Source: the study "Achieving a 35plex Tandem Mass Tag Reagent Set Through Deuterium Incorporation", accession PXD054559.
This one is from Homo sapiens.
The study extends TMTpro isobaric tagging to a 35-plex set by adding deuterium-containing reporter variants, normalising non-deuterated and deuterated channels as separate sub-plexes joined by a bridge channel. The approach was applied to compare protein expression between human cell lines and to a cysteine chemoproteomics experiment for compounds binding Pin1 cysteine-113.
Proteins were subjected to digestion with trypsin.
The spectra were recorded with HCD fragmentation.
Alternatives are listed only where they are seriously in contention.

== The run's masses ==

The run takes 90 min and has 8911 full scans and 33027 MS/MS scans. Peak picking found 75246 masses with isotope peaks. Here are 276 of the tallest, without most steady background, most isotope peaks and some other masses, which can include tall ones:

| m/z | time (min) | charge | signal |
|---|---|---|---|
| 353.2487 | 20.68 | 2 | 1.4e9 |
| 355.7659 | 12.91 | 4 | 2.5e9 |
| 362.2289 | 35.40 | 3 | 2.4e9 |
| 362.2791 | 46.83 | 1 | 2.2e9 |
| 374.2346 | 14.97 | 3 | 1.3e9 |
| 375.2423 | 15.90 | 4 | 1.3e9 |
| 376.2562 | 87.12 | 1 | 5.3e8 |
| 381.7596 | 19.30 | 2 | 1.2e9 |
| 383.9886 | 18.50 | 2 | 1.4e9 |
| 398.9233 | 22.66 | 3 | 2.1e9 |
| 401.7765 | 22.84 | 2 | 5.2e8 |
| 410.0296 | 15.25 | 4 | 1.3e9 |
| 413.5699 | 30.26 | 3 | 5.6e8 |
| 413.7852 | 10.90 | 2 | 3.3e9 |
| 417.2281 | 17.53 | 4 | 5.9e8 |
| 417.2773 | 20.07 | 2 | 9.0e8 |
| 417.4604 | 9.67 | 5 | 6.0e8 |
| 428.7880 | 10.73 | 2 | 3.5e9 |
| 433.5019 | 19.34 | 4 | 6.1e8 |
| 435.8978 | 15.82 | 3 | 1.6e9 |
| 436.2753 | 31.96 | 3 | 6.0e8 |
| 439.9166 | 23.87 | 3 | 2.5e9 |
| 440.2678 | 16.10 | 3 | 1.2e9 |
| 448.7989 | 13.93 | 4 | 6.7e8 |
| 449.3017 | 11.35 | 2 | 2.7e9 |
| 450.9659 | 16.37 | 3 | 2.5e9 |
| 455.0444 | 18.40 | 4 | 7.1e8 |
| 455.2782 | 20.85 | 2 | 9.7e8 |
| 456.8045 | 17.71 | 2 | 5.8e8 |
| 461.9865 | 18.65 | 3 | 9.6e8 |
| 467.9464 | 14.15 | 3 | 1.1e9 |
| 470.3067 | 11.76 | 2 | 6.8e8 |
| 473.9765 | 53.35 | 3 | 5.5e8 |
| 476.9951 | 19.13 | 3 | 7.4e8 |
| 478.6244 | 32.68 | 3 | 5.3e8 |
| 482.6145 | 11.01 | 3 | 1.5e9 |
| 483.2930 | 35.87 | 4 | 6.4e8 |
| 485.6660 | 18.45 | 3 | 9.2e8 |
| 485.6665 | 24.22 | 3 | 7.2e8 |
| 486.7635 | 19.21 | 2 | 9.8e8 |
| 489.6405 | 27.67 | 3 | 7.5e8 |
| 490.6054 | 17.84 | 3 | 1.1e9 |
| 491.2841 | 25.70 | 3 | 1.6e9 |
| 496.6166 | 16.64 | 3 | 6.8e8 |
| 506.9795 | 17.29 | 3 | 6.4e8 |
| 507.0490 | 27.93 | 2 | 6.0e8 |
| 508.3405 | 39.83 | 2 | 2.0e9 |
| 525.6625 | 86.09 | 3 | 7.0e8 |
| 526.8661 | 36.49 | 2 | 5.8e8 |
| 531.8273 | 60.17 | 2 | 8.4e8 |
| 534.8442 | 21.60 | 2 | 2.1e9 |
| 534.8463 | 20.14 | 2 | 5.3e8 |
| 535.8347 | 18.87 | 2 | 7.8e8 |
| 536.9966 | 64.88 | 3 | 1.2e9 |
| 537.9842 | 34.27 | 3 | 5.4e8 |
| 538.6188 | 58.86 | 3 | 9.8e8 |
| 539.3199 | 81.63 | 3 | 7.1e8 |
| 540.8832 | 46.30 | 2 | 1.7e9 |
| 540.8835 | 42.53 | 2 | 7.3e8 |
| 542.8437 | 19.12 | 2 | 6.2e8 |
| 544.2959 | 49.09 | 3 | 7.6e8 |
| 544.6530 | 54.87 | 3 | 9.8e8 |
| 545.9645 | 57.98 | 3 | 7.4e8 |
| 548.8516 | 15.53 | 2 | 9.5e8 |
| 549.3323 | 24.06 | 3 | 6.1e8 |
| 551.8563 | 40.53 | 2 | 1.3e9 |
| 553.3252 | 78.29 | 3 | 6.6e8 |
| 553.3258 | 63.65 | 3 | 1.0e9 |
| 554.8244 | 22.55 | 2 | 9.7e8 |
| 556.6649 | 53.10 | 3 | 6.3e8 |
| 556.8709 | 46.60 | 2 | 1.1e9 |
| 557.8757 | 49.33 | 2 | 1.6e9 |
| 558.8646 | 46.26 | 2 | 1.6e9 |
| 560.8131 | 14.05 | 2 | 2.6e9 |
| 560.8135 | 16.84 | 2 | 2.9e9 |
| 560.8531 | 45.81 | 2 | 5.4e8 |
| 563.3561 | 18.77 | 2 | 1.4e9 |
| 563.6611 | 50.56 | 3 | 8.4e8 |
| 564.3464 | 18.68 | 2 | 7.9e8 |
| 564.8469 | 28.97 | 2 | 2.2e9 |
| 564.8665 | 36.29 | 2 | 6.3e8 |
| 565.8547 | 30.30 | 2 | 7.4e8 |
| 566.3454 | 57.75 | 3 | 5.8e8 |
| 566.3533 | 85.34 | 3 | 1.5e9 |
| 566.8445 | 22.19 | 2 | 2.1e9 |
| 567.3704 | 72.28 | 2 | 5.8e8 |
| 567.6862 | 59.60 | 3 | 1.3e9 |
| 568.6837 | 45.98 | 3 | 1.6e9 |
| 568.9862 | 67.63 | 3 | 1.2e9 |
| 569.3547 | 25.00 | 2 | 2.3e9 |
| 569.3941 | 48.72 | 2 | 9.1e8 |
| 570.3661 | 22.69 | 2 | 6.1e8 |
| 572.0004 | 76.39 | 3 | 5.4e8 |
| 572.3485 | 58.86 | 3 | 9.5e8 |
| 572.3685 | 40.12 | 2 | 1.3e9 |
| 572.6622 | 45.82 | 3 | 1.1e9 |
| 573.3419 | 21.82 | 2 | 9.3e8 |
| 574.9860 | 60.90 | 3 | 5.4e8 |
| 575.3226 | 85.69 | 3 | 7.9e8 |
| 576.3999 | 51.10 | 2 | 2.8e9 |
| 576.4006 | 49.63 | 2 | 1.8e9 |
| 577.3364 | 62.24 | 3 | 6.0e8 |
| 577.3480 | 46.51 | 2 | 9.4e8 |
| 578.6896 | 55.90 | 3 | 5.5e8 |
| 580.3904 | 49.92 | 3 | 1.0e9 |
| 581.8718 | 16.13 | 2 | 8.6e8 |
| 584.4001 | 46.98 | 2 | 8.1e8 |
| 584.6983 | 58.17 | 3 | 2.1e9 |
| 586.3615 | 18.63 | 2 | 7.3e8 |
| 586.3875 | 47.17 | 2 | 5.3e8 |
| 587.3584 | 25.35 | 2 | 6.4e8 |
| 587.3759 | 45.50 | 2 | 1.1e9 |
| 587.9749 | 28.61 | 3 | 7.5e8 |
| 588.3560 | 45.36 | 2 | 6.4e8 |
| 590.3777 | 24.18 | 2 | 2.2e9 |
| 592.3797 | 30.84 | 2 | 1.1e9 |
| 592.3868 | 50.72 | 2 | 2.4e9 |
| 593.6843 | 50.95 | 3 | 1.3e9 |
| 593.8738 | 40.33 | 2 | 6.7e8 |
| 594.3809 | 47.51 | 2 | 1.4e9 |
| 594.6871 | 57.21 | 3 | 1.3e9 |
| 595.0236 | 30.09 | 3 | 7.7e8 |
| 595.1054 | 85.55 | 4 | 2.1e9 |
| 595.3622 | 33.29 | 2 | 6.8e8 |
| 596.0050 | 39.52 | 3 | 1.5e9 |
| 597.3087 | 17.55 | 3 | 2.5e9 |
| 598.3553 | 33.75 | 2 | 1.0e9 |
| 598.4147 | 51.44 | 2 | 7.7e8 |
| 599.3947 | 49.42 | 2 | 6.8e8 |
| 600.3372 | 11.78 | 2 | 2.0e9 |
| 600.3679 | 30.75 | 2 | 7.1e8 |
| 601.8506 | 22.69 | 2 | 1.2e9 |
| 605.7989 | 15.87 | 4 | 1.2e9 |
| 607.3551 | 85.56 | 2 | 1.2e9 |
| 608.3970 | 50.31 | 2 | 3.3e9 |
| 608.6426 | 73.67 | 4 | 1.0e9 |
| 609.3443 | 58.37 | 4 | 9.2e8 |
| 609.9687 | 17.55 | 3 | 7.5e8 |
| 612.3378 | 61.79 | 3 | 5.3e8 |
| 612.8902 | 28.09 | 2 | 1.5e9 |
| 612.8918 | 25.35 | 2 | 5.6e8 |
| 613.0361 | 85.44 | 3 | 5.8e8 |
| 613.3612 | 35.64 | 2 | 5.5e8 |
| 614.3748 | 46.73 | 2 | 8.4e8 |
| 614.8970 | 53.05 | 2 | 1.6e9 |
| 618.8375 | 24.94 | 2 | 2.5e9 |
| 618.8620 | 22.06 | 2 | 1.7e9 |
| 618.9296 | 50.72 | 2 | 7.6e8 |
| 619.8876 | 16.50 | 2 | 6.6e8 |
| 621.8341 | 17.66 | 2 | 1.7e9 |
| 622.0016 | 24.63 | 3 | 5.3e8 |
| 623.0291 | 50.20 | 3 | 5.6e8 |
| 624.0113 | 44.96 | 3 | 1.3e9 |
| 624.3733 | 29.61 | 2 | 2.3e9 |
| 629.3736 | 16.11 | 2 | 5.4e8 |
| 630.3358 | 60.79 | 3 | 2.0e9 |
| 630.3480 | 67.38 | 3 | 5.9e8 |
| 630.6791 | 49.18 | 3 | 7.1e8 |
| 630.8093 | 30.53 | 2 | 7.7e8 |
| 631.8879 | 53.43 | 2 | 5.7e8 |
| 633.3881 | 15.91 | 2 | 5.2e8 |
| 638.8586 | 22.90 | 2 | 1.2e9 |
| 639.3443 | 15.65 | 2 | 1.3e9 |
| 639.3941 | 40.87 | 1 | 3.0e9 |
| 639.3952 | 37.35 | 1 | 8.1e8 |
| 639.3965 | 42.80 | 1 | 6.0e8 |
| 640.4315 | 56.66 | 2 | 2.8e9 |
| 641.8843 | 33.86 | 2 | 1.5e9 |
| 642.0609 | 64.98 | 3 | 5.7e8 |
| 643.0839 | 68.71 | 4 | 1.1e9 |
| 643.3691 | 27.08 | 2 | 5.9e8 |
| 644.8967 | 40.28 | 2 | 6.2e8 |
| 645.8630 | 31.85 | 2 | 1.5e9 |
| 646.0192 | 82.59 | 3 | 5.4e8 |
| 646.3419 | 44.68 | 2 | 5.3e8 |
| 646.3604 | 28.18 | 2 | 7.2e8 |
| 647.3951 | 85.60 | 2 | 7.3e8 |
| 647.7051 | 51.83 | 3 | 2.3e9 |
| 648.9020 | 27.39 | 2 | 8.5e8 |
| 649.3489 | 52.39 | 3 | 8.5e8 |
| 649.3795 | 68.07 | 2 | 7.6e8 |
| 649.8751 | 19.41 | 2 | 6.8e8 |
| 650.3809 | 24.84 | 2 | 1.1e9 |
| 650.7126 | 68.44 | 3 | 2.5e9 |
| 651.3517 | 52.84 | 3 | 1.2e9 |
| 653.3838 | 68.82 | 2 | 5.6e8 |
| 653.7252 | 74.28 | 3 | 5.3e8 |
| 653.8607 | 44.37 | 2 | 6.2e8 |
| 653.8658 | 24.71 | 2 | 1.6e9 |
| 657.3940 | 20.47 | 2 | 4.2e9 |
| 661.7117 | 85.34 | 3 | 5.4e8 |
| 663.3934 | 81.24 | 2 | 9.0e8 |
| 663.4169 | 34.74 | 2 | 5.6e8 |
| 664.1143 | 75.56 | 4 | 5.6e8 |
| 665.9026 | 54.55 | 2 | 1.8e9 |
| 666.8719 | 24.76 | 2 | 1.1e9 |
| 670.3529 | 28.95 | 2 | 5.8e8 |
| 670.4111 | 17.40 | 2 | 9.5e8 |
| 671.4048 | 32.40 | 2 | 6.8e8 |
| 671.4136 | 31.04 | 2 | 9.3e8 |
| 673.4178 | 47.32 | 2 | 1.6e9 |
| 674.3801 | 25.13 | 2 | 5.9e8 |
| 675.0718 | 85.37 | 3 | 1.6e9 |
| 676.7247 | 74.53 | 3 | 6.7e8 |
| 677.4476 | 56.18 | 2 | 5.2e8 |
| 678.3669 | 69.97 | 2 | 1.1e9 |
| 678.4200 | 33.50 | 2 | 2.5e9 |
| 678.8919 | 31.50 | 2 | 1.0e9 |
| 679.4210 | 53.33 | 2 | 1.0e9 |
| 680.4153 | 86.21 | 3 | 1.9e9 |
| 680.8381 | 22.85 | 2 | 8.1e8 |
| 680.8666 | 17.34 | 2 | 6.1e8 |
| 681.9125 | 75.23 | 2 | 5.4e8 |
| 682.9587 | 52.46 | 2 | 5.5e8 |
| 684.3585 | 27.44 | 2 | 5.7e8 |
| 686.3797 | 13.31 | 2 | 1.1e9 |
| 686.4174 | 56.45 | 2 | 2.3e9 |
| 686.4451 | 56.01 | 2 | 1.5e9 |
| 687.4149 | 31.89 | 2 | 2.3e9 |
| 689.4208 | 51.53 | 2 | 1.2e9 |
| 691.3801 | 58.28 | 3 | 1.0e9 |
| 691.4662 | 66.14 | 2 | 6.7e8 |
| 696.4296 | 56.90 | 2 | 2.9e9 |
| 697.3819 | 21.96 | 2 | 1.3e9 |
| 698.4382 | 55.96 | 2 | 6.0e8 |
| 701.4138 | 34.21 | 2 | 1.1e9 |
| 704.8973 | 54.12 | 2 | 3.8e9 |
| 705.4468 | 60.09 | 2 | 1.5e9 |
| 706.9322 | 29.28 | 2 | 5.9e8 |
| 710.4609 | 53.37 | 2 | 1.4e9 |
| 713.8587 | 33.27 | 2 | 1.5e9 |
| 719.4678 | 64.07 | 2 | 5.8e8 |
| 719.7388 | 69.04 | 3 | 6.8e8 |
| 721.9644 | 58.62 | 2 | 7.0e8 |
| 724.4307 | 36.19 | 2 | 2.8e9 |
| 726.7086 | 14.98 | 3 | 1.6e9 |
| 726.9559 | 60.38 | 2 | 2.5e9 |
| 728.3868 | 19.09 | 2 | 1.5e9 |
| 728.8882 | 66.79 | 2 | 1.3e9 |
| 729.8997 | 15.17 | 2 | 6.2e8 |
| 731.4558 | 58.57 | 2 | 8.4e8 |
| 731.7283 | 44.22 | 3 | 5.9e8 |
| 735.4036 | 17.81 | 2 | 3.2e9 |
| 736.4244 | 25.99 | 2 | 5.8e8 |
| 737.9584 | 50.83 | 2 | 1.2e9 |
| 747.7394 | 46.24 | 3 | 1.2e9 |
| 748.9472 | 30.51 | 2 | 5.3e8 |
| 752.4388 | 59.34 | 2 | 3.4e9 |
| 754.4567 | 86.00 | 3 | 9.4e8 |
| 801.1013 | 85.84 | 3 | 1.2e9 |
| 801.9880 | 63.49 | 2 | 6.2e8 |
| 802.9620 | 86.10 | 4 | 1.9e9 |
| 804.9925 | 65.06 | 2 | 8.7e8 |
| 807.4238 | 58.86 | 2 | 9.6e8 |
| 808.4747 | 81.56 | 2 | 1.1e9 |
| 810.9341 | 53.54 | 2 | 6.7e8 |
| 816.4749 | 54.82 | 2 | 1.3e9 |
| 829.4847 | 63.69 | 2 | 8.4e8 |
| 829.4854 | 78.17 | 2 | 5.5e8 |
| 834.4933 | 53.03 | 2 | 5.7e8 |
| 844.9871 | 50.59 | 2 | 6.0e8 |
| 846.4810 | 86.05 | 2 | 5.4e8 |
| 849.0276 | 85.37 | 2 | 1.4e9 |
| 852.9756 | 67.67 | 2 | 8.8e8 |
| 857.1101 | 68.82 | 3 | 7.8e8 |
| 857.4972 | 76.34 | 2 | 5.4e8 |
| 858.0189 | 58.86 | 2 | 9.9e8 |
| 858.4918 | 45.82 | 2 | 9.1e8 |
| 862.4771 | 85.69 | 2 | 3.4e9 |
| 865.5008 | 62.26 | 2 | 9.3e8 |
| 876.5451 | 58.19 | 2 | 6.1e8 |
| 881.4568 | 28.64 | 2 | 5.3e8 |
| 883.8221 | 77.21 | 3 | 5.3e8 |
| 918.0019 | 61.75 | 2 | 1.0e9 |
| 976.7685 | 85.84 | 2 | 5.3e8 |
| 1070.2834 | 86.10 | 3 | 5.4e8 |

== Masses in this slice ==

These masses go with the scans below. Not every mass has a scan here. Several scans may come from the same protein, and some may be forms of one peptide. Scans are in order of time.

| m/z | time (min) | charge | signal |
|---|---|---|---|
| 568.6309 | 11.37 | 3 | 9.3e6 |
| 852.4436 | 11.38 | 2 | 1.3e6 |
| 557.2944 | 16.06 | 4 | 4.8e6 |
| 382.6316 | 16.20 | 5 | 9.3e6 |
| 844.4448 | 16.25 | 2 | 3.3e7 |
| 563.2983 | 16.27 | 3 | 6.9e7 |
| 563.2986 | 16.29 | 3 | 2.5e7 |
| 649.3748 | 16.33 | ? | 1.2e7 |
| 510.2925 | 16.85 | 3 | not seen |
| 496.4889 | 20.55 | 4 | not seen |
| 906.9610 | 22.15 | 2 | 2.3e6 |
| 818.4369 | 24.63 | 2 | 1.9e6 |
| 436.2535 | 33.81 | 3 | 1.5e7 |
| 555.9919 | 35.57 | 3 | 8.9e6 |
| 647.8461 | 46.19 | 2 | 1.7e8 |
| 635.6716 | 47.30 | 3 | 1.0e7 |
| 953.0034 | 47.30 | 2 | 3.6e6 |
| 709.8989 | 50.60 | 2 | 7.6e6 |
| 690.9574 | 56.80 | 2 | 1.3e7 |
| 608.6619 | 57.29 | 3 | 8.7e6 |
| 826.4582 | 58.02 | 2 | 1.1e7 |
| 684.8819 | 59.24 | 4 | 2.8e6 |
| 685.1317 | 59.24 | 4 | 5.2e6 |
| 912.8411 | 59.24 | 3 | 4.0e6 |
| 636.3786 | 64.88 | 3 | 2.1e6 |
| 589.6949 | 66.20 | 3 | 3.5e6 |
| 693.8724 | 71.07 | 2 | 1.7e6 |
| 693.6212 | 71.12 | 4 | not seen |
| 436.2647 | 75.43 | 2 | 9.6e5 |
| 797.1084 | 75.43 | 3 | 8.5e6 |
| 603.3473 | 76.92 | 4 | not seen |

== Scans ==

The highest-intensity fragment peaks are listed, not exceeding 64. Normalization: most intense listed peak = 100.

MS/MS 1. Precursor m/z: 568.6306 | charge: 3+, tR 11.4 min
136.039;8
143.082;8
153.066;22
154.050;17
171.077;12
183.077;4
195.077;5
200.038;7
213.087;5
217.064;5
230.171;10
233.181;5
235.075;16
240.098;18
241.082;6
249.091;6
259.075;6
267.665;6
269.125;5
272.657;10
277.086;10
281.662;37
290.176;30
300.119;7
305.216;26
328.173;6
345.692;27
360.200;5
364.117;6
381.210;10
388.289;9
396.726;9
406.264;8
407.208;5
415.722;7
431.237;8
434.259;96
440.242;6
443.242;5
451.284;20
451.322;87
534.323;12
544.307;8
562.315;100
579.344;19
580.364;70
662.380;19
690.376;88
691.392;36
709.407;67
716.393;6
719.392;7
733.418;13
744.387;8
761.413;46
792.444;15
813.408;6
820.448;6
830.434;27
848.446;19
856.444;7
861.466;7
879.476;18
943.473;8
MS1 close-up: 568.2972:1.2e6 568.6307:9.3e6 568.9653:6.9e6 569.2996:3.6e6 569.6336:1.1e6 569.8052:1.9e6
Fragment annotation:
451.322 y1
580.364 y2
709.407 y3
856.444 y4
943.473 y5
434.259 b1
562.315 b2
690.376 b3
761.413 b4
848.446 b5
691.392 y3-H2O
792.444 y4-CH4SO
879.476 y5-CH4SO
544.307 b2-H2O
744.387 b4-NH3
830.434 b5-H2O
406.264 a1
534.323 a2
662.380 a3
733.418 a4
820.448 a5
217.064 internal SM(ox)-H2O
235.075 internal SM(ox)
249.091 internal M(ox)E-CO
259.075 internal M(ox)E-H2O
277.086 internal M(ox)E
364.117 internal SM(ox)E
305.216 intact tag
Candidate: (tmtpro)-EQQASM(ox)EEK(tmtpro) [confident, 99%]
Source protein: Nucleoprotein TPR (TPR, P12270)

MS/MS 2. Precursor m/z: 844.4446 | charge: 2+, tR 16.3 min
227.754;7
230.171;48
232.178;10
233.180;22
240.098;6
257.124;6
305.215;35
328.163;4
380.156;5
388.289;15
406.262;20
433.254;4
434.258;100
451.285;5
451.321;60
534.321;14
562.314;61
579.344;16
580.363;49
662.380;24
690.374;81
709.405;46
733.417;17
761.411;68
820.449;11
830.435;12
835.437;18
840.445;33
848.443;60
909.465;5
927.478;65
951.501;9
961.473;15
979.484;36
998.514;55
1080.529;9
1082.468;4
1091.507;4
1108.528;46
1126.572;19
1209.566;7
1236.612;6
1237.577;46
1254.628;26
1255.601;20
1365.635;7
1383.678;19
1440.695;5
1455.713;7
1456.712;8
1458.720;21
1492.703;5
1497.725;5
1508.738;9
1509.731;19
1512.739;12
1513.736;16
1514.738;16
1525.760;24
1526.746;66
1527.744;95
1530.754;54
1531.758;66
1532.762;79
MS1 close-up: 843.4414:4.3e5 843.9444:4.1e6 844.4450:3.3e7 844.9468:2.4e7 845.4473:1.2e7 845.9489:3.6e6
Relative to scan 1, this peptide measures about 16.00 Da lighter. The peaks in common include that scan's b1, b2, b3, b4, b5, y1, y2 and y3. Shifted by that mass: scan 1's y4 to 840.445, y5 to 927.478.
Fragment annotation:
451.321 y1
580.363 y2
709.405 y3
840.445 y4
927.478 y5
998.514 y6
1126.572 y7
1254.628 y8
434.258 b1
562.314 b2
690.374 b3
761.411 b4
848.443 b5
979.484 b6
1108.528 b7
1237.577 b8
909.465 y5-H2O
1236.612 y8-H2O
830.435 b5-H2O
961.473 b6-H2O
1091.507 b7-NH3
406.262 a1
534.321 a2
662.380 a3
733.417 a4
820.449 a5
1080.529 a7
835.437 precursor-H2O^2
257.124 internal QQ
328.163 internal QQA
305.215 intact tag
Candidate: (tmtpro)-EQQASMEEK(tmtpro) [confident, 99%]
Source protein: Nucleoprotein TPR (TPR, P12270)

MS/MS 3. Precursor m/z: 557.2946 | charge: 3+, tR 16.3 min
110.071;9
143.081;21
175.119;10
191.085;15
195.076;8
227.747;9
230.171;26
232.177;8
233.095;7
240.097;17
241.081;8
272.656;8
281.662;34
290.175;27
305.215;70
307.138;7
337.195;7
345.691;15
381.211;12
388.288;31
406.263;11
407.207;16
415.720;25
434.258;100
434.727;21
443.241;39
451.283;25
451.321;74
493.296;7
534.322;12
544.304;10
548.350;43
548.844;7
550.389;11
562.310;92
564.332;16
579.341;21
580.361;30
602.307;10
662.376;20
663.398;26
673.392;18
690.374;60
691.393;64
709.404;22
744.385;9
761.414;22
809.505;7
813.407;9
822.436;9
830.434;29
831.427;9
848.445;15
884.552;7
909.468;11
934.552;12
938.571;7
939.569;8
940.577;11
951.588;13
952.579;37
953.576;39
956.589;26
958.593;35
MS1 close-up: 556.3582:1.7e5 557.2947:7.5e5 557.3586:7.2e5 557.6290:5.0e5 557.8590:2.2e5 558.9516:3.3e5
Relative to scan 2, this peptide measures about 18.01 Da lighter. Shared peaks include that scan's b1, b2, b3, b4, b5, y1 and y2. Shifted by that mass: that scan's y3 to 691.393, y4 to 822.436, y5 to 909.468.
Fragment annotation:
451.321 y1
580.361 y2
691.393 y3
822.436 y4
909.468 y5
434.258 b1
562.310 b2
690.374 b3
761.414 b4
848.445 b5
673.392 y3-H2O
337.195 y3-H2O^2
544.304 b2-H2O
744.385 b4-NH3
830.434 b5-H2O
831.427 b5-NH3
406.263 a1
534.322 a2
662.376 a3
241.081 internal E(-h2o)E
305.215 intact tag
Candidate: (tmtpro)-EQQASME(-h2o)EK(tmtpro) [leaning, 75%]; else (tmtpro)-EQQAS(-h2o)MEEK(tmtpro) [doubtful, 10%]; else something unlisted [doubtful, 15%]
Source protein: Nucleoprotein TPR (TPR, P12270)

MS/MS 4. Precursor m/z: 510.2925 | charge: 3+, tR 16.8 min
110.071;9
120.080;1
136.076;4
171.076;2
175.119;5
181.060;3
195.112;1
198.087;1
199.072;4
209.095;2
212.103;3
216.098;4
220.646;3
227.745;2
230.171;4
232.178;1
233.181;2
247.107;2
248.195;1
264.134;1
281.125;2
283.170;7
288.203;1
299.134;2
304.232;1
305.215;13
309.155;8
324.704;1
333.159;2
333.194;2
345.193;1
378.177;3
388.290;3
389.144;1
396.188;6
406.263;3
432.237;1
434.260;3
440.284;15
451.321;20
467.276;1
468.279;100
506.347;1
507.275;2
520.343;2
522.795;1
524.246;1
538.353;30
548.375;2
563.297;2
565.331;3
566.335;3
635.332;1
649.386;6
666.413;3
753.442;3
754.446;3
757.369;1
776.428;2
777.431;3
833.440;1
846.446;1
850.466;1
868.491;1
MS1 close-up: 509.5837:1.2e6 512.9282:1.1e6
Fragment annotation:
451.321 y1
538.353 y2
666.413 y3
753.442 y4
468.279 b1
565.331 b2
776.428 b4
520.343 y2-H2O
649.386 y3-NH3
324.704 y3-H2O^2
850.466 y5-NH3
440.284 a1
195.112 internal PP
198.087 internal SQ-H2O
212.103 internal PN
216.098 internal SQ
281.125 internal PNS-H2O
299.134 internal PNS
309.155 internal PPN
396.188 internal PPNS
524.246 internal PPNSQ
136.076 imm Y
305.215 intact tag
Candidate: (tmtpro)-YPPNSQSK(tmtpro) [confident, 99%]
Source protein: Aldehyde dehydrogenase family 3 member A2 (ALDH3A2, P51648)

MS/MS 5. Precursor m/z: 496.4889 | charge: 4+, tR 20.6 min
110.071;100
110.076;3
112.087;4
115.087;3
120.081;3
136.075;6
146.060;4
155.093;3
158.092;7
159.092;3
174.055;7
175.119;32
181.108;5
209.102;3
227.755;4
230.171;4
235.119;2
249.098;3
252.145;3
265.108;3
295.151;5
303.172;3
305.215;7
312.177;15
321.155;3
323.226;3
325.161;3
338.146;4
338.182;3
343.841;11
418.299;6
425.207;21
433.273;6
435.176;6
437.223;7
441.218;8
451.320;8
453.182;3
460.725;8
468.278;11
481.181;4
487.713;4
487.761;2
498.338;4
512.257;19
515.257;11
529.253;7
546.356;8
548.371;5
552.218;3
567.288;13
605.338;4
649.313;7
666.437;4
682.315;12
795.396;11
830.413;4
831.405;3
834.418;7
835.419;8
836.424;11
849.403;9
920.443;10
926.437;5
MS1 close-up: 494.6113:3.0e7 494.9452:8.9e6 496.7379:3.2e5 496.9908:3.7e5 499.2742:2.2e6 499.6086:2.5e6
Fragment annotation:
175.119 y1
338.182 y2
567.288 y4
682.315 y5
795.396 y6
926.437 y7
468.278 b1
605.338 b2
303.172 b2^2
849.403 b4
425.207 b4^2
920.443 b5
460.725 b5^2
529.253 b6^2
158.092 y1-NH3
321.155 y2-NH3
181.108 internal AH-CO
209.102 internal AH
110.071 imm H
112.087 imm R-NH3
136.075 imm Y
305.215 intact tag
Candidate: (tmtpro)-YHEDAHMLDTQYR [confident, 99%]
Source protein: 3'-5' exoribonuclease HELZ2 (HELZ2, Q9BYK8)

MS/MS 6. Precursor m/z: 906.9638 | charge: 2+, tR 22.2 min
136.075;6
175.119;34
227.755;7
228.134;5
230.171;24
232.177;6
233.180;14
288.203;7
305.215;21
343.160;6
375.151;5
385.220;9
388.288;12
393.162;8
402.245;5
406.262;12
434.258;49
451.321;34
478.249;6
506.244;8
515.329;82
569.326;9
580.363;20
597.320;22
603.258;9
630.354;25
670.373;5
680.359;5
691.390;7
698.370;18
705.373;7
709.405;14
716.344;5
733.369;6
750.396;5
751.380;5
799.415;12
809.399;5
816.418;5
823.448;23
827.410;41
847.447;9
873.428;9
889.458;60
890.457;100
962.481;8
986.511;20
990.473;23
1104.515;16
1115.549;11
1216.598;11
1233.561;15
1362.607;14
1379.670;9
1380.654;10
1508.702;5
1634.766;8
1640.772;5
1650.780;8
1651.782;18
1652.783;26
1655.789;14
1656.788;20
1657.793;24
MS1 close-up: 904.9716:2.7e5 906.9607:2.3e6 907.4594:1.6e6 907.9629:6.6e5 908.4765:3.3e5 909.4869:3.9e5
Fragment annotation:
451.321 y1
580.363 y2
709.405 y3
823.448 y4
986.511 y5
1115.549 y6
1216.598 y7
1379.670 y8
434.258 b1
597.320 b2
698.370 b3
827.410 b4
990.473 b5
1104.515 b6
1233.561 b7
1362.607 b8
691.390 y3-H2O
680.359 b3-H2O
809.399 b4-H2O
406.262 a1
569.326 a2
670.373 a3
799.415 a4
962.481 a5
136.075 imm Y
305.215 intact tag
Candidate: (tmtpro)-EYTEYNEEK(tmtpro) [confident, 99%]
Source protein: STAM-binding protein (STAMBP, O95630)

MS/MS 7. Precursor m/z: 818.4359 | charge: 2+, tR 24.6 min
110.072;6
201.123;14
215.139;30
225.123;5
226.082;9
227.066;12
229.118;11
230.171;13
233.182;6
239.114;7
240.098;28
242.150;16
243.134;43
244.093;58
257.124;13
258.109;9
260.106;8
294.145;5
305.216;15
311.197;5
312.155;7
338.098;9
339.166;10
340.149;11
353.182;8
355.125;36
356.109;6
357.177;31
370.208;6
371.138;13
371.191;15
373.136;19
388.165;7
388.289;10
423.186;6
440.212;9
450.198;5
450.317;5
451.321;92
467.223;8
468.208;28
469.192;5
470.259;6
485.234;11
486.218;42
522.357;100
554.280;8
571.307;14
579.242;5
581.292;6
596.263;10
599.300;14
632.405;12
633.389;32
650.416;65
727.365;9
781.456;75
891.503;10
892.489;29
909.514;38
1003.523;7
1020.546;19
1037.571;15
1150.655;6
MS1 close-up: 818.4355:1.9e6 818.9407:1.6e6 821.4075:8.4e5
Fragment annotation:
451.321 y1
522.357 y2
650.416 y3
781.456 y4
909.514 y5
1037.571 y6
1150.655 y7
243.134 b2
371.191 b3
486.218 b4
599.300 b5
727.365 b6
632.405 y3-H2O
633.389 y3-NH3
892.489 y5-NH3
1020.546 y6-NH3
225.123 b2-H2O
353.182 b3-H2O
468.208 b4-H2O
469.192 b4-NH3
581.292 b5-H2O
215.139 a2
571.307 a5
201.123 internal DL-CO
229.118 internal DL
240.098 internal EQ-H2O
242.150 internal LQ
244.093 internal QD
257.124 internal QQ
258.109 internal EQ
260.106 internal QM
355.125 internal EQD-H2O
357.177 internal QDL
370.208 internal LQQ
373.136 internal EQD
388.165 internal QQM
485.234 internal QDLQ
305.216 intact tag
Candidate: LEQDLQQMQAK(tmtpro) [confident, 99%]
Source protein: Nucleoprotein TPR (TPR, P12270)

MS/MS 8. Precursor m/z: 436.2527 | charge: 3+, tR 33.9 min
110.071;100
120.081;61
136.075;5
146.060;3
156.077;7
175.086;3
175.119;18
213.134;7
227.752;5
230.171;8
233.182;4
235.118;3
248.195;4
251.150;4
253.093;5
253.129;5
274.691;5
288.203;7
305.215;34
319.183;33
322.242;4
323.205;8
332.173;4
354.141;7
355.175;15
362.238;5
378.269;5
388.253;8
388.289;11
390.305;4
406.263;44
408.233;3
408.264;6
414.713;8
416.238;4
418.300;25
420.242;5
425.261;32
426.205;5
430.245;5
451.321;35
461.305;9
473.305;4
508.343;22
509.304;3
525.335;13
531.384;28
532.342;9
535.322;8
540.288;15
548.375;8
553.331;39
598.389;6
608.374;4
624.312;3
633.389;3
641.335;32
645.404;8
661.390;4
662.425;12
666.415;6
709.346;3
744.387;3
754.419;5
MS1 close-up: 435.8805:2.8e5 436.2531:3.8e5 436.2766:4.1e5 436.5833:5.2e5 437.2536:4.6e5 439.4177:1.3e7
Fragment annotation:
175.119 y1
288.203 y2
425.261 y3
213.134 y3^2
540.288 y4
641.335 y5
754.419 y6
406.263 b1
553.331 b2
666.415 b3
408.233 y3-NH3
624.312 y5-NH3
535.322 b2-H2O
378.269 a1
525.335 a2
430.245 precursor-H2O^3
251.150 internal HI
253.093 internal DH
354.141 internal TDH
110.071 imm H
120.081 imm F
305.215 intact tag
Candidate: (tmtpro)-TFITDHIR [confident, 99%]
Source protein: S-formylglutathione hydrolase (ESD, P10768)

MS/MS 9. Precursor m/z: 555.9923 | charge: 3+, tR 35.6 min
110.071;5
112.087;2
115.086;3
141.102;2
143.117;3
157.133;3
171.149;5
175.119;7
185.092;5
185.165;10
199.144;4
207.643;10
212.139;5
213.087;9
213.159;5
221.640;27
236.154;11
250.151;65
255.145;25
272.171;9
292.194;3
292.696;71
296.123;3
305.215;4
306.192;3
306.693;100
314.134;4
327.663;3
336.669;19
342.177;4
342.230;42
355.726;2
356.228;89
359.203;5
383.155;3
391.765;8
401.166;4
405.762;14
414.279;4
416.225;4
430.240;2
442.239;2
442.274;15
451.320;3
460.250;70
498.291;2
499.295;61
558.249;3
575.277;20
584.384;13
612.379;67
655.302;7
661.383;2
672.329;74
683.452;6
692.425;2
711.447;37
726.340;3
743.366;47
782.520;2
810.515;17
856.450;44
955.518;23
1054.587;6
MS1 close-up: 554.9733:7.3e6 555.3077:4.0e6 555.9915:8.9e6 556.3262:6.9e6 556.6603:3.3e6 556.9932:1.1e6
Fragment annotation:
175.119 y1
272.171 y2
359.203 y3
460.250 y4
575.277 y5
672.329 y6
336.669 y6^2
743.366 y7
856.450 y8
955.518 y9
1054.587 y10
442.274 b1
221.640 b1^2
499.295 b2
250.151 b2^2
612.379 b3
306.693 b3^2
711.447 b4
356.228 b4^2
810.515 b5
405.762 b5^2
255.145 y2-NH3
342.177 y3-NH3
442.239 y4-H2O
558.249 y5-NH3
655.302 y6-NH3
327.663 y6-H2O^2
726.340 y7-NH3
414.279 a1
584.384 a3
683.452 a4
782.520 a5
171.149 internal VV-CO
185.092 internal SP
185.165 internal LV-CO
199.144 internal VV
213.087 internal PD
213.159 internal LV
296.123 internal PDT-H2O
314.134 internal PDT
401.166 internal PDTS
110.071 imm H
112.087 imm R-NH3
305.215 intact tag
Candidate: (tmtpro)-HGLVVIAPDTSPR [confident, 99%]
Source protein: S-formylglutathione hydrolase (ESD, P10768)

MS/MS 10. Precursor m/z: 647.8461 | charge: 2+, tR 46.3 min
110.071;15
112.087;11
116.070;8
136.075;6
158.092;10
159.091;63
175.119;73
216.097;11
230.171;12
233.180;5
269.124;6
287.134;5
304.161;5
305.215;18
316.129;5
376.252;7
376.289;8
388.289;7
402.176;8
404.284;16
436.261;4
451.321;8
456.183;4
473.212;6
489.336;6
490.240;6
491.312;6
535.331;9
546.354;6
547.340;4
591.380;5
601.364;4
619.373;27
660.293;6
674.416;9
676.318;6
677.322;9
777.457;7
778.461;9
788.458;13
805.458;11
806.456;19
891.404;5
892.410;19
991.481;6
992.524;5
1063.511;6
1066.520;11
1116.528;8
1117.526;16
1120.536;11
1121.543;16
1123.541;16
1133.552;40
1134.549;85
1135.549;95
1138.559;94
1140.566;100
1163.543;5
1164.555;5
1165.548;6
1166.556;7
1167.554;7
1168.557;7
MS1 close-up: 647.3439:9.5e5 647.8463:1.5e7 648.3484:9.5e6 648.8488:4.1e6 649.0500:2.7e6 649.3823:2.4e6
Fragment annotation:
175.119 y1
304.161 y2
490.240 y3
676.318 y4
891.404 y6
404.284 b1
491.312 b2
619.373 b3
805.458 b4
158.092 y1-NH3
287.134 y2-NH3
473.212 y3-NH3
601.364 b3-H2O
376.289 a1
591.380 a3
777.457 a4
402.176 internal SQW
112.087 imm R-NH3
159.091 imm W
305.215 intact tag
Candidate: (tmtpro)-VSQWWER [confident, 99%]
Source protein: Very-long-chain (3R)-3-hydroxyacyl-CoA dehydratase 3 (HACD3, Q9P035)

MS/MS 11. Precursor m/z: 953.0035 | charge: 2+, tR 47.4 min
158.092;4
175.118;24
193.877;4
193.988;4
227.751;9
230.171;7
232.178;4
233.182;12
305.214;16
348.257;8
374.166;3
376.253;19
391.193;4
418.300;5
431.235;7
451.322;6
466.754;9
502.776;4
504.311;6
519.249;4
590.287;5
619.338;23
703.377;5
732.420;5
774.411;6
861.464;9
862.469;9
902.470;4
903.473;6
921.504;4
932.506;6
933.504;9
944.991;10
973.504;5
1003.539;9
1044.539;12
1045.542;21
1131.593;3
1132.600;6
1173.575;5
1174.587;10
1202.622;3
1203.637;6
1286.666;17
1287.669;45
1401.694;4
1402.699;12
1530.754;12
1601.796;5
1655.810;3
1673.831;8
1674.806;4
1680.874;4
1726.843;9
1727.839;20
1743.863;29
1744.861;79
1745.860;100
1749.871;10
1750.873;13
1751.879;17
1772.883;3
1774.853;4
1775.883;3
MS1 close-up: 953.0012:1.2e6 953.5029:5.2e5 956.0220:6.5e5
Fragment annotation:
175.118 y1
391.193 y3
519.249 y4
590.287 y5
703.377 y6
774.411 y7
902.470 y8
973.504 y9
1044.539 y10
1173.575 y11
1286.666 y12
1401.694 y13
376.253 b1
504.311 b2
619.338 b3
732.420 b4
861.464 b5
932.506 b6
1003.539 b7
1131.593 b8
1202.622 b9
158.092 y1-NH3
374.166 y3-NH3
348.257 a1
305.214 intact tag
862.469 b5+i
Candidate: (tmtpro)-AQDLEAAQALAQSER [confident, 99%]
Source protein: Unconventional myosin-Vb (MYO5B, Q9ULV0)

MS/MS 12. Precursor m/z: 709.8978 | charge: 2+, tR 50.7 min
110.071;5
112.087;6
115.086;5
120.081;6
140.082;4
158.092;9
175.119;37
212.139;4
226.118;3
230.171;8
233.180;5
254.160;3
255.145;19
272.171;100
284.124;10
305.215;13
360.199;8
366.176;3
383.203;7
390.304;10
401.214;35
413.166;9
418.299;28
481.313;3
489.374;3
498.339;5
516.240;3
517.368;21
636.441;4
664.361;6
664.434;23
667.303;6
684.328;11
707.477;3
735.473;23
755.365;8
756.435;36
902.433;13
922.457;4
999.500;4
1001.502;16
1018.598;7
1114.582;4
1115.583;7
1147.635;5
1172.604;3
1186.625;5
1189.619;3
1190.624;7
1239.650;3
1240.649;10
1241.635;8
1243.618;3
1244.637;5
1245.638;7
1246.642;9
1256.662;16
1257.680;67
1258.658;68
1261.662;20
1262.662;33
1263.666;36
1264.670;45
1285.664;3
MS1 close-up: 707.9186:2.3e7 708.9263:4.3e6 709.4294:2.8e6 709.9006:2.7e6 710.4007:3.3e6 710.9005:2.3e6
Fragment annotation:
175.119 y1
272.171 y2
401.214 y3
516.240 y4
684.328 y6
755.365 y7
902.433 y8
1001.502 y9
418.299 b1
517.368 b2
664.434 b3
735.473 b4
1018.598 b7
1147.635 b8
158.092 y1-NH3
254.160 y2-H2O
255.145 y2-NH3
383.203 y3-H2O
667.303 y6-NH3
390.304 a1
489.374 a2
636.441 a3
707.477 a4
284.124 internal PAD
413.166 internal PADE
112.087 imm R-NH3
120.081 imm F
305.215 intact tag
Candidate: (tmtpro)-LVFAPADEPR [fairly confident, 90%]
Source protein: Suppressor APC domain-containing protein 2 (SAPCD2, Q86UD0)

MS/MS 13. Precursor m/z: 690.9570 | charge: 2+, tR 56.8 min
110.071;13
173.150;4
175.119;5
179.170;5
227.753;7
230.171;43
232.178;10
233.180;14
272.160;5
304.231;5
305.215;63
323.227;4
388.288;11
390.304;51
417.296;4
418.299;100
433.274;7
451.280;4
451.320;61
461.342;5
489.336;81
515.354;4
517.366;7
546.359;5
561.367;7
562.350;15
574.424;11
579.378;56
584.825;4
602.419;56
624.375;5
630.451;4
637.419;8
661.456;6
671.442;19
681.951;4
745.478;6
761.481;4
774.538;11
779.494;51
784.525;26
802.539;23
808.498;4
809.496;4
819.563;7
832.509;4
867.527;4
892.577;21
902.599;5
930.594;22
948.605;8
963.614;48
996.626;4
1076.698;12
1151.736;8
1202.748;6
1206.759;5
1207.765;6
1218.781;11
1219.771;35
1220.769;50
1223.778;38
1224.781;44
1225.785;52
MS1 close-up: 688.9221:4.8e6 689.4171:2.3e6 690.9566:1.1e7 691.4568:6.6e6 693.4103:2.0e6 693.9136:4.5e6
Fragment annotation:
451.320 y1
579.378 y2
779.494 y4
892.577 y5
963.614 y6
418.299 b1
489.336 b2
602.419 b3
802.539 b5
930.594 b6
561.367 y2-H2O
562.350 y2-NH3
761.481 y4-H2O
671.442 b4-H2O
784.525 b5-H2O
390.304 a1
461.342 a2
574.424 a3
774.538 a5
902.599 a6
681.951 precursor-H2O^2
272.160 internal ALS
305.215 intact tag
Candidate: (tmtpro)-IALSIQK(tmtpro) [leaning, 65%]; else something unlisted [doubtful, 35%]
Source protein: Protein Smaug homolog 2 (SAMD4B, Q5PRF9), if the peptide is right

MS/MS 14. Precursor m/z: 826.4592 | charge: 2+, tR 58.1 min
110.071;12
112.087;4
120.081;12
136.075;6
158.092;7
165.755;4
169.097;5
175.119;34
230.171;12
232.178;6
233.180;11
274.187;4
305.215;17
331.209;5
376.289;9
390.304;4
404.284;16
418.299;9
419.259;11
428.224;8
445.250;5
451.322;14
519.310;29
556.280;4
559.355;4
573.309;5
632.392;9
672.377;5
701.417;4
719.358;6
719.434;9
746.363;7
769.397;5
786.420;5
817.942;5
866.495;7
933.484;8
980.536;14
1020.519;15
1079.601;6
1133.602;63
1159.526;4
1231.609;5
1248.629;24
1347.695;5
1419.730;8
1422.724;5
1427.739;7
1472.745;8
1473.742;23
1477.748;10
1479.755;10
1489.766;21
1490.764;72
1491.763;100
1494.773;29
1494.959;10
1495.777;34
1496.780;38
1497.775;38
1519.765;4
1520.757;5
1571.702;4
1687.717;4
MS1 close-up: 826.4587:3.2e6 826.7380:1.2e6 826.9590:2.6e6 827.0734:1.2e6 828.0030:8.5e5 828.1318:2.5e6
Fragment annotation:
175.119 y1
274.187 y2
331.209 y3
445.250 y4
573.309 y5
672.377 y6
786.420 y7
933.484 y8
1020.519 y9
1133.602 y10
1248.629 y11
404.284 b1
519.310 b2
632.392 b3
866.495 b5
980.536 b6
1079.601 b7
158.092 y1-NH3
428.224 y4-NH3
556.280 y5-NH3
769.397 y7-NH3
1231.609 y11-NH3
701.417 b4-H2O
376.289 a1
817.942 precursor-NH3^2
112.087 imm R-NH3
120.081 imm F
305.215 intact tag
Candidate: (tmtpro)-VDISFNVQNGVR [confident, 99%]
Source protein: Terminal nucleotidyltransferase 4B (TENT4B, Q8NDF8)

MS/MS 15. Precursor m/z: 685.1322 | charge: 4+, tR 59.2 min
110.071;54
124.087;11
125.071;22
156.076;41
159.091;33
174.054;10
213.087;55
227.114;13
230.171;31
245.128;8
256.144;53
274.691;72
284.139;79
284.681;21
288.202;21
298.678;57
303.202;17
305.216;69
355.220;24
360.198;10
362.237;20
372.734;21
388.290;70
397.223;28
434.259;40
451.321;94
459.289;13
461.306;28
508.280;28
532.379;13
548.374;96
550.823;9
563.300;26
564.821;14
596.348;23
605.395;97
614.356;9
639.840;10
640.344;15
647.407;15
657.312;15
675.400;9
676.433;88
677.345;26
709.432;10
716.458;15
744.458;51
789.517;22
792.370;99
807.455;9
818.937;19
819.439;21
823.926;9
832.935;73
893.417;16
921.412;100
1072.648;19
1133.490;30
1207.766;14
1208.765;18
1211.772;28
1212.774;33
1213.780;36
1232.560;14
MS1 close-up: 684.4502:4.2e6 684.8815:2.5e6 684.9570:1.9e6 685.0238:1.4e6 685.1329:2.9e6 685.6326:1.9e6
Fragment annotation:
451.321 y1
548.374 y2
274.691 y2^2
605.395 y3
303.202 y3^2
676.433 y4
789.517 y5
1072.648 y7
434.259 b1
563.300 b2
677.345 b3
792.370 b4
921.412 b5
1133.490 b7
1232.560 b8
832.935 b9^2
823.926 b9-H2O^2
893.417 a5
213.087 internal PD
256.144 internal PW-CO
284.139 internal PW
397.223 internal PWL
532.379 internal VK(tmtpro)
647.407 internal DVK(tmtpro)
744.458 internal PDVK(tmtpro)
159.091 imm W
305.216 intact tag
Candidate: (tmtpro)-EENDEPDVK(tmtpro)PWLAGPK(tmtpro) picked at isotope +1 [confident, 99%]
Source protein: DNA-directed RNA polymerase III subunit RPC4 (POLR3D, P05423)

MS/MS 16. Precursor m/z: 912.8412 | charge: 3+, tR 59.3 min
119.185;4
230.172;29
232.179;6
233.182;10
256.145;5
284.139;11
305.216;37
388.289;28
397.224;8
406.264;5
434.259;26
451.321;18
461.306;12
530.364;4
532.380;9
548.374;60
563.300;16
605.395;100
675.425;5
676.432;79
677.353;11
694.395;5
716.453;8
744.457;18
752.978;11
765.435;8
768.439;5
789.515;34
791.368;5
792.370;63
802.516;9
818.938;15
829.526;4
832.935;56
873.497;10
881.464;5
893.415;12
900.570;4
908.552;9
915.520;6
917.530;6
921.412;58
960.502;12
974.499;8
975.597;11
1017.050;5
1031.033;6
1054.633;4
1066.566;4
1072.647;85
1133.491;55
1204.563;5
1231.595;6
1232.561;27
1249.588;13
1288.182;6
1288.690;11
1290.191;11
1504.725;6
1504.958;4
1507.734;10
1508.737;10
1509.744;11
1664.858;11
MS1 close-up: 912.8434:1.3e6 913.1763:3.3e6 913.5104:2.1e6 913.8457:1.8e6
Fragment annotation:
451.321 y1
548.374 y2
605.395 y3
676.432 y4
789.515 y5
975.597 y6
1072.647 y7
1504.958 y8
752.978 y8^2
802.516 y9^2
908.552 y11^2
434.259 b1
563.300 b2
792.370 b4
921.412 b5
1133.491 b7
1232.561 b8
1664.858 b9
832.935 b9^2
881.464 b10^2
974.499 b11^2
1066.566 b13^2
530.364 y2-H2O
406.264 a1
893.415 a5
1204.563 a8
256.145 internal PW-CO
284.139 internal PW
397.224 internal PWL
532.380 internal VK(tmtpro)
744.457 internal PDVK(tmtpro)
829.526 internal K(tmtpro)PWL
305.216 intact tag
Candidate: (tmtpro)-EENDEPDVK(tmtpro)PWLAGPK(tmtpro) [confident, 99%]
Source protein: DNA-directed RNA polymerase III subunit RPC4 (POLR3D, P05423)

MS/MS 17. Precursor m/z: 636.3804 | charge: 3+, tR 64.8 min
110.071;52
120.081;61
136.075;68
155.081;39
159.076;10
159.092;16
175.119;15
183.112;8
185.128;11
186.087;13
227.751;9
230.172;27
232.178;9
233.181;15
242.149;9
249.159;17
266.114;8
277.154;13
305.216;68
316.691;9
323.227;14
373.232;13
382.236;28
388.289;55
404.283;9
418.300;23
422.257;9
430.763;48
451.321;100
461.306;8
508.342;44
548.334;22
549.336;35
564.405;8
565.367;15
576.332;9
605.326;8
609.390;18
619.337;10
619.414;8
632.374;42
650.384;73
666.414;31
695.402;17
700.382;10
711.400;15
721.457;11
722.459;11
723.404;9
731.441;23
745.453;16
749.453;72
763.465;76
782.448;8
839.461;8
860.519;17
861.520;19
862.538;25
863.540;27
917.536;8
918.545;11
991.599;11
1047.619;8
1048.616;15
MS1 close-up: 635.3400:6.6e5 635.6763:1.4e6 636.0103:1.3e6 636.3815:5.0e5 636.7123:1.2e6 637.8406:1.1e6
Fragment annotation:
451.321 y1
508.342 y2
609.390 y3
666.414 y4
763.465 y5
382.236 y5^2
860.519 y6
430.763 y6^2
917.536 y7
549.336 b2
650.384 b3
749.453 b4
862.538 b5
1047.619 b7
745.453 y5-H2O
373.232 y5-H2O^2
632.374 b3-H2O
731.441 b4-H2O
721.457 a4
155.081 internal GP
159.076 internal GT
186.087 internal QG
242.149 internal IQ
120.081 imm F
305.216 intact tag
863.540 b5+i
Candidate: (tmtpro)-PFTVIQGPPGTGK(tmtpro) [confident, 99%]
Source protein: 3'-5' exoribonuclease HELZ2 (HELZ2, Q9BYK8)

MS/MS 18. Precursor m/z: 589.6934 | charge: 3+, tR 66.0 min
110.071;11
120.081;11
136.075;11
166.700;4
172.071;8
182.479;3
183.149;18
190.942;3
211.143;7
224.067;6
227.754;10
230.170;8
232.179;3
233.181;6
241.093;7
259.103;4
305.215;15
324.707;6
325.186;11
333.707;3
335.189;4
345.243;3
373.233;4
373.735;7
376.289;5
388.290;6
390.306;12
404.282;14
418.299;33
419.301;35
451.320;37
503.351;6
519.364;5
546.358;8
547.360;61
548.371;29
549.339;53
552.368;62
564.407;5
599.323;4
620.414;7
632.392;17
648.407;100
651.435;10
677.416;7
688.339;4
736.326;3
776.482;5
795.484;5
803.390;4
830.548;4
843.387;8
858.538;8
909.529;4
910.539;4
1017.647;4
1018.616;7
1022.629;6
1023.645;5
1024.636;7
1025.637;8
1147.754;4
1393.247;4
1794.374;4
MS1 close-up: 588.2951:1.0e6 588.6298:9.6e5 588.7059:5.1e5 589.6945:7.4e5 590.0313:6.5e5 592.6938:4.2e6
Fragment annotation:
451.320 y1
552.368 y2
651.435 y3
795.484 y5
909.529 y6
1022.629 y7
418.299 b1
549.339 b2
648.407 b3
858.538 b5
390.306 a1
620.414 a3
830.548 a5
172.071 internal NG
183.149 internal PI-CO
211.143 internal PI
241.093 internal NGS-H2O
259.103 internal NGS
325.186 internal PIN
305.215 intact tag
910.539 y6+i
Candidate: (tmtpro)-IMVPINGSVTK(tmtpro) [confident, 99%]
Source protein: 3'-5' exoribonuclease HELZ2 (HELZ2, Q9BYK8)

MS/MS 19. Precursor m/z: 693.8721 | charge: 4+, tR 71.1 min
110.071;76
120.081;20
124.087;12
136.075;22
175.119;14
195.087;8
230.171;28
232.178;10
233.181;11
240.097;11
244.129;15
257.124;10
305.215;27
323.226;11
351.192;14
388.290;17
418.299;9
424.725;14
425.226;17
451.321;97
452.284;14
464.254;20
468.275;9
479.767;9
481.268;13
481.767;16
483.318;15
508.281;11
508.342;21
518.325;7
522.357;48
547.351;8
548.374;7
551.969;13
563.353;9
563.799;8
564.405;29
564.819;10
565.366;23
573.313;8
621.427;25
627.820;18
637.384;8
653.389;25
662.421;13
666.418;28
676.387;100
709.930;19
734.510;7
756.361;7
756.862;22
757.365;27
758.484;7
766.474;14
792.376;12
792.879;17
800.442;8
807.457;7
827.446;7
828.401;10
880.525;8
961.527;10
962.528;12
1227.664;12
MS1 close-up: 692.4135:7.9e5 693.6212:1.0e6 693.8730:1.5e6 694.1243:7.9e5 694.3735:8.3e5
Fragment annotation:
451.321 y1
522.357 y2
621.427 y3
734.510 y4
962.528 y14^2
573.313 b2
351.192 b3^2
424.725 b4^2
961.527 b5
481.268 b5^2
756.361 b9^2
110.071 imm H
120.081 imm F
136.075 imm Y
305.215 intact tag
425.226 b4^2+i
481.767 b5^2+i
756.862 b9^2+i
757.365 b9^2+2i
Candidate: (tmtpro)-MHQFLYEEEAAQQQLVAK(tmtpro) picked at isotope +1 [fairly confident, 95%]
Source protein: 3'-5' exoribonuclease HELZ2 (HELZ2, Q9BYK8)

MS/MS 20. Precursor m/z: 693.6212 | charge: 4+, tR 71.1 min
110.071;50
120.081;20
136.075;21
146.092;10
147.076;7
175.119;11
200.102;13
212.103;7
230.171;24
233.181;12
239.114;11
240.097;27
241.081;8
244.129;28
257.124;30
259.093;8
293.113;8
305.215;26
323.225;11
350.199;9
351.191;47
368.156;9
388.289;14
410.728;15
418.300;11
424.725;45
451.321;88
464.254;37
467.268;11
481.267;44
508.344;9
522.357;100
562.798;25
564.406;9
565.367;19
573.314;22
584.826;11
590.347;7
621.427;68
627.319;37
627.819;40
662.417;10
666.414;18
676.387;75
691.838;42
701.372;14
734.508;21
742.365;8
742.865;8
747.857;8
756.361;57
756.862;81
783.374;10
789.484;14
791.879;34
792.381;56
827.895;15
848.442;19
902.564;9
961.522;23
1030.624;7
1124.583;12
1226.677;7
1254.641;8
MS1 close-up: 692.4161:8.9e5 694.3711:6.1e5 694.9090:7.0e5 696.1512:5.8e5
Fragment annotation:
451.321 y1
522.357 y2
621.427 y3
734.508 y4
573.314 b2
701.372 b3
351.191 b3^2
848.442 b4
424.725 b4^2
961.522 b5
481.267 b5^2
1124.583 b6
562.798 b6^2
627.319 b7^2
691.838 b8^2
756.361 b9^2
791.879 b10^2
783.374 b10-NH3^2
200.102 internal AQ
241.081 internal EE-H2O
257.124 internal QQ
259.093 internal EE
293.113 internal YE
110.071 imm H
120.081 imm F
136.075 imm Y
305.215 intact tag
627.819 b7^2+i
756.862 b9^2+i
792.381 b10^2+i
Candidate: (tmtpro)-MHQFLYEEEAAQQQLVAK(tmtpro) [confident, 99%]
Source protein: 3'-5' exoribonuclease HELZ2 (HELZ2, Q9BYK8)

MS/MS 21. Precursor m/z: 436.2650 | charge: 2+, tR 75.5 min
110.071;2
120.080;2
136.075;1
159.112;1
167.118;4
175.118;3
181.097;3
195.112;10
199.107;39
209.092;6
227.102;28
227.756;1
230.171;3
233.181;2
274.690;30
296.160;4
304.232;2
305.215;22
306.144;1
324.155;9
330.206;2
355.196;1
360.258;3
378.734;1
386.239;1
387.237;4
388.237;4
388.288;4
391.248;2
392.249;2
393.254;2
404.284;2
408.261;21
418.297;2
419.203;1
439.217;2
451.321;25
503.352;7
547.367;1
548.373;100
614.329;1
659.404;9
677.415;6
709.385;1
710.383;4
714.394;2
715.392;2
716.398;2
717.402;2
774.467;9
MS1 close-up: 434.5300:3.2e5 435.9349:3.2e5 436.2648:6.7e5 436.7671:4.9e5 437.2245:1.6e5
Fragment annotation: no ion series assigned
Candidate: no peptide assigned

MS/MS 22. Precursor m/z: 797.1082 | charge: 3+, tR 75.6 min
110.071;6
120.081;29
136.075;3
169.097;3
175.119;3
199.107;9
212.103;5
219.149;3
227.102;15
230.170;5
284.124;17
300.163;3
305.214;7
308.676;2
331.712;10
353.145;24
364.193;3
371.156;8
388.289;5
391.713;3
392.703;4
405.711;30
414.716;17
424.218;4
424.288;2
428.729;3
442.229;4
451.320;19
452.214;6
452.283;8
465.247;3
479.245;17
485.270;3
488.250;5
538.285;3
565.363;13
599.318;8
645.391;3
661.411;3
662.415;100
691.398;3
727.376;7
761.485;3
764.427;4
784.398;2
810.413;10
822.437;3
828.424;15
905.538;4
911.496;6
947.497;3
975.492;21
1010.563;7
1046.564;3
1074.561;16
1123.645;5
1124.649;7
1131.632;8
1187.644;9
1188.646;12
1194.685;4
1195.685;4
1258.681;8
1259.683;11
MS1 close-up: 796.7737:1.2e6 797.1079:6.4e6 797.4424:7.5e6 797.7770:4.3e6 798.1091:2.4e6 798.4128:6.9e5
Fragment annotation:
451.320 y1
565.363 y2
662.415 y3
331.712 y3^2
761.485 y4
905.538 y6
1131.632 y8
452.283 b1
599.318 b2
727.376 b3
828.424 b4
975.492 b5
1074.561 b6
1187.644 b7
1258.681 b8
645.391 y3-NH3
764.427 b4-CH4SO
810.413 b4-H2O
911.496 b5-CH4SO
1010.563 b6-CH4SO
1123.645 b7-CH4SO
1194.685 b8-CH4SO
424.288 a1
947.497 a5
1046.564 a6
169.097 internal AP
199.107 internal PE-CO
212.103 internal PN
227.102 internal PE
284.124 internal PEG
371.156 internal PEGS
120.081 imm F
305.214 intact tag
1124.649 b7-CH4SO+i
1188.646 b7+i
1195.685 b8-CH4SO+i
1259.683 b8+i
Candidate: (tmtpro)-FM(ox)QTFVLAPEGSVPNK(tmtpro) [confident, 99%]
Source protein: Ras GTPase-activating protein-binding protein 2 (G3BP2, Q9UN86)

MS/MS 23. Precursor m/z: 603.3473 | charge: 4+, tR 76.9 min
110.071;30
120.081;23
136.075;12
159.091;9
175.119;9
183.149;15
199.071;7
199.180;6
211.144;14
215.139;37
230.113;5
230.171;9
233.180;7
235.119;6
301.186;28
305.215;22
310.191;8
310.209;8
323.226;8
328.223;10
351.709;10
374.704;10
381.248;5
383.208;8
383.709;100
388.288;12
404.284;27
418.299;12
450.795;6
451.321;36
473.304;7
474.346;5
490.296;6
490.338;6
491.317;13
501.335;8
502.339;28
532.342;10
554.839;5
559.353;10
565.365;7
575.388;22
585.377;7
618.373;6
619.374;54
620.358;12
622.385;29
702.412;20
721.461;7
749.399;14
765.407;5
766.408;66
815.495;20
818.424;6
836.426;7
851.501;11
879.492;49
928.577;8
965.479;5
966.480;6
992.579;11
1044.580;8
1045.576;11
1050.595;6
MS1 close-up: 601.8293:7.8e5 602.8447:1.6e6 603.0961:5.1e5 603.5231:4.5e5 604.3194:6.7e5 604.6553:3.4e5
Fragment annotation:
451.321 y1
565.365 y2
622.385 y3
721.461 y4
404.284 b1
491.317 b2
620.358 b3
749.399 b4
965.479 b6
473.304 b2-H2O
818.424 b5-H2O
305.215 intact tag
966.480 b6+i
Candidate: (tmtpro)-VSEESETQPLVALVGNK(tmtpro) picked at isotope +2 [confident, 99%]
Source protein: Ras-related protein Rab-28 (RAB28, P51157)

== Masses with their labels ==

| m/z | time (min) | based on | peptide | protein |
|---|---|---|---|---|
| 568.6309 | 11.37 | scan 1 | (tmtpro)-EQQASM(ox)EEK(tmtpro) | TPR |
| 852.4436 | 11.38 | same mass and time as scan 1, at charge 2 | (tmtpro)-EQQASM(ox)EEK(tmtpro) | TPR |
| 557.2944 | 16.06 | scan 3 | (tmtpro)-EQQASME(-h2o)EK(tmtpro) (site uncertain) | TPR |
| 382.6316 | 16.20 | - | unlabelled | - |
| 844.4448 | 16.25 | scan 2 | (tmtpro)-EQQASMEEK(tmtpro) | TPR |
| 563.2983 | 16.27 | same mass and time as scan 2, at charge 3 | (tmtpro)-EQQASMEEK(tmtpro) | TPR |
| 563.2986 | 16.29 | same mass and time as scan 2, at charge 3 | (tmtpro)-EQQASMEEK(tmtpro) | TPR |
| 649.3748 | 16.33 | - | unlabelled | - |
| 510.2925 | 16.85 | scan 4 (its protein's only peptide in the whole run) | (tmtpro)-YPPNSQSK(tmtpro) | ALDH3A2 (rests on one peptide) |
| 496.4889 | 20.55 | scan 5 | (tmtpro)-YHEDAHMLDTQYR | HELZ2 |
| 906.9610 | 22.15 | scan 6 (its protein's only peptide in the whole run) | (tmtpro)-EYTEYNEEK(tmtpro) | STAMBP (rests on one peptide) |
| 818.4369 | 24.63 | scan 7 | LEQDLQQMQAK(tmtpro) | TPR |
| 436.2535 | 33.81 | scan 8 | (tmtpro)-TFITDHIR | ESD |
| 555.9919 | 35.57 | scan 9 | (tmtpro)-HGLVVIAPDTSPR | ESD |
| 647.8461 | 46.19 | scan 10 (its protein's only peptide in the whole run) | (tmtpro)-VSQWWER | HACD3 (rests on one peptide) |
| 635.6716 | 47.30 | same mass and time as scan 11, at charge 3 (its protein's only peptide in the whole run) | (tmtpro)-AQDLEAAQALAQSER | MYO5B (rests on one peptide) |
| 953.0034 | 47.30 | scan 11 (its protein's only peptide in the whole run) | (tmtpro)-AQDLEAAQALAQSER | MYO5B (rests on one peptide) |
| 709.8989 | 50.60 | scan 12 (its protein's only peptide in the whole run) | (tmtpro)-LVFAPADEPR | SAPCD2 (rests on one peptide) |
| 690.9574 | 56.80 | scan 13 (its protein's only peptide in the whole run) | (tmtpro)-IALSIQK(tmtpro) (uncertain) | SAMD4B, if the peptide is right (rests on one peptide) |
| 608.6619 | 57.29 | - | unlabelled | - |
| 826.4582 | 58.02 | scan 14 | (tmtpro)-VDISFNVQNGVR | TENT4B |
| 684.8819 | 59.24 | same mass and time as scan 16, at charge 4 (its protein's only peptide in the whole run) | (tmtpro)-EENDEPDVK(tmtpro)PWLAGPK(tmtpro) | POLR3D (rests on one peptide) |
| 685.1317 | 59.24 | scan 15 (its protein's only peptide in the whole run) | (tmtpro)-EENDEPDVK(tmtpro)PWLAGPK(tmtpro) picked at isotope +1 | POLR3D (rests on one peptide) |
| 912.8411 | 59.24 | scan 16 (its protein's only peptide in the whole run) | (tmtpro)-EENDEPDVK(tmtpro)PWLAGPK(tmtpro) | POLR3D (rests on one peptide) |
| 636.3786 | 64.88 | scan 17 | (tmtpro)-PFTVIQGPPGTGK(tmtpro) | HELZ2 |
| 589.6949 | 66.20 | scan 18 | (tmtpro)-IMVPINGSVTK(tmtpro) | HELZ2 |
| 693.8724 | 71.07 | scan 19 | (tmtpro)-MHQFLYEEEAAQQQLVAK(tmtpro) picked at isotope +1 | HELZ2 |
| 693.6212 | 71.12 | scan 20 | (tmtpro)-MHQFLYEEEAAQQQLVAK(tmtpro) | HELZ2 |
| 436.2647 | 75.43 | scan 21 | unlabelled | - |
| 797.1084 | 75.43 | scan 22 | (tmtpro)-FM(ox)QTFVLAPEGSVPNK(tmtpro) | G3BP2 |
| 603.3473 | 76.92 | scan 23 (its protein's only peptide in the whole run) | (tmtpro)-VSEESETQPLVALVGNK(tmtpro) picked at isotope +2 | RAB28 (rests on one peptide) |

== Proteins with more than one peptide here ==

- Scans 1, 2, 3 and 7: 2 peptides of Nucleoprotein TPR (TPR, P12270). These scans cover residues 266-274 and 1286-1296 of its 2363 residues.
- Scans 5, 17, 18, 19 and 20: 4 peptides of 3'-5' exoribonuclease HELZ2 (HELZ2, Q9BYK8). These scans cover residues 593-610, 1462-1472, 2415-2427 and 2661-2673 of its 2896 residues.
- Scans 8 and 9: 2 peptides of S-formylglutathione hydrolase (ESD, P10768). These scans cover residues 74-86 and 267-274 of its 282 residues.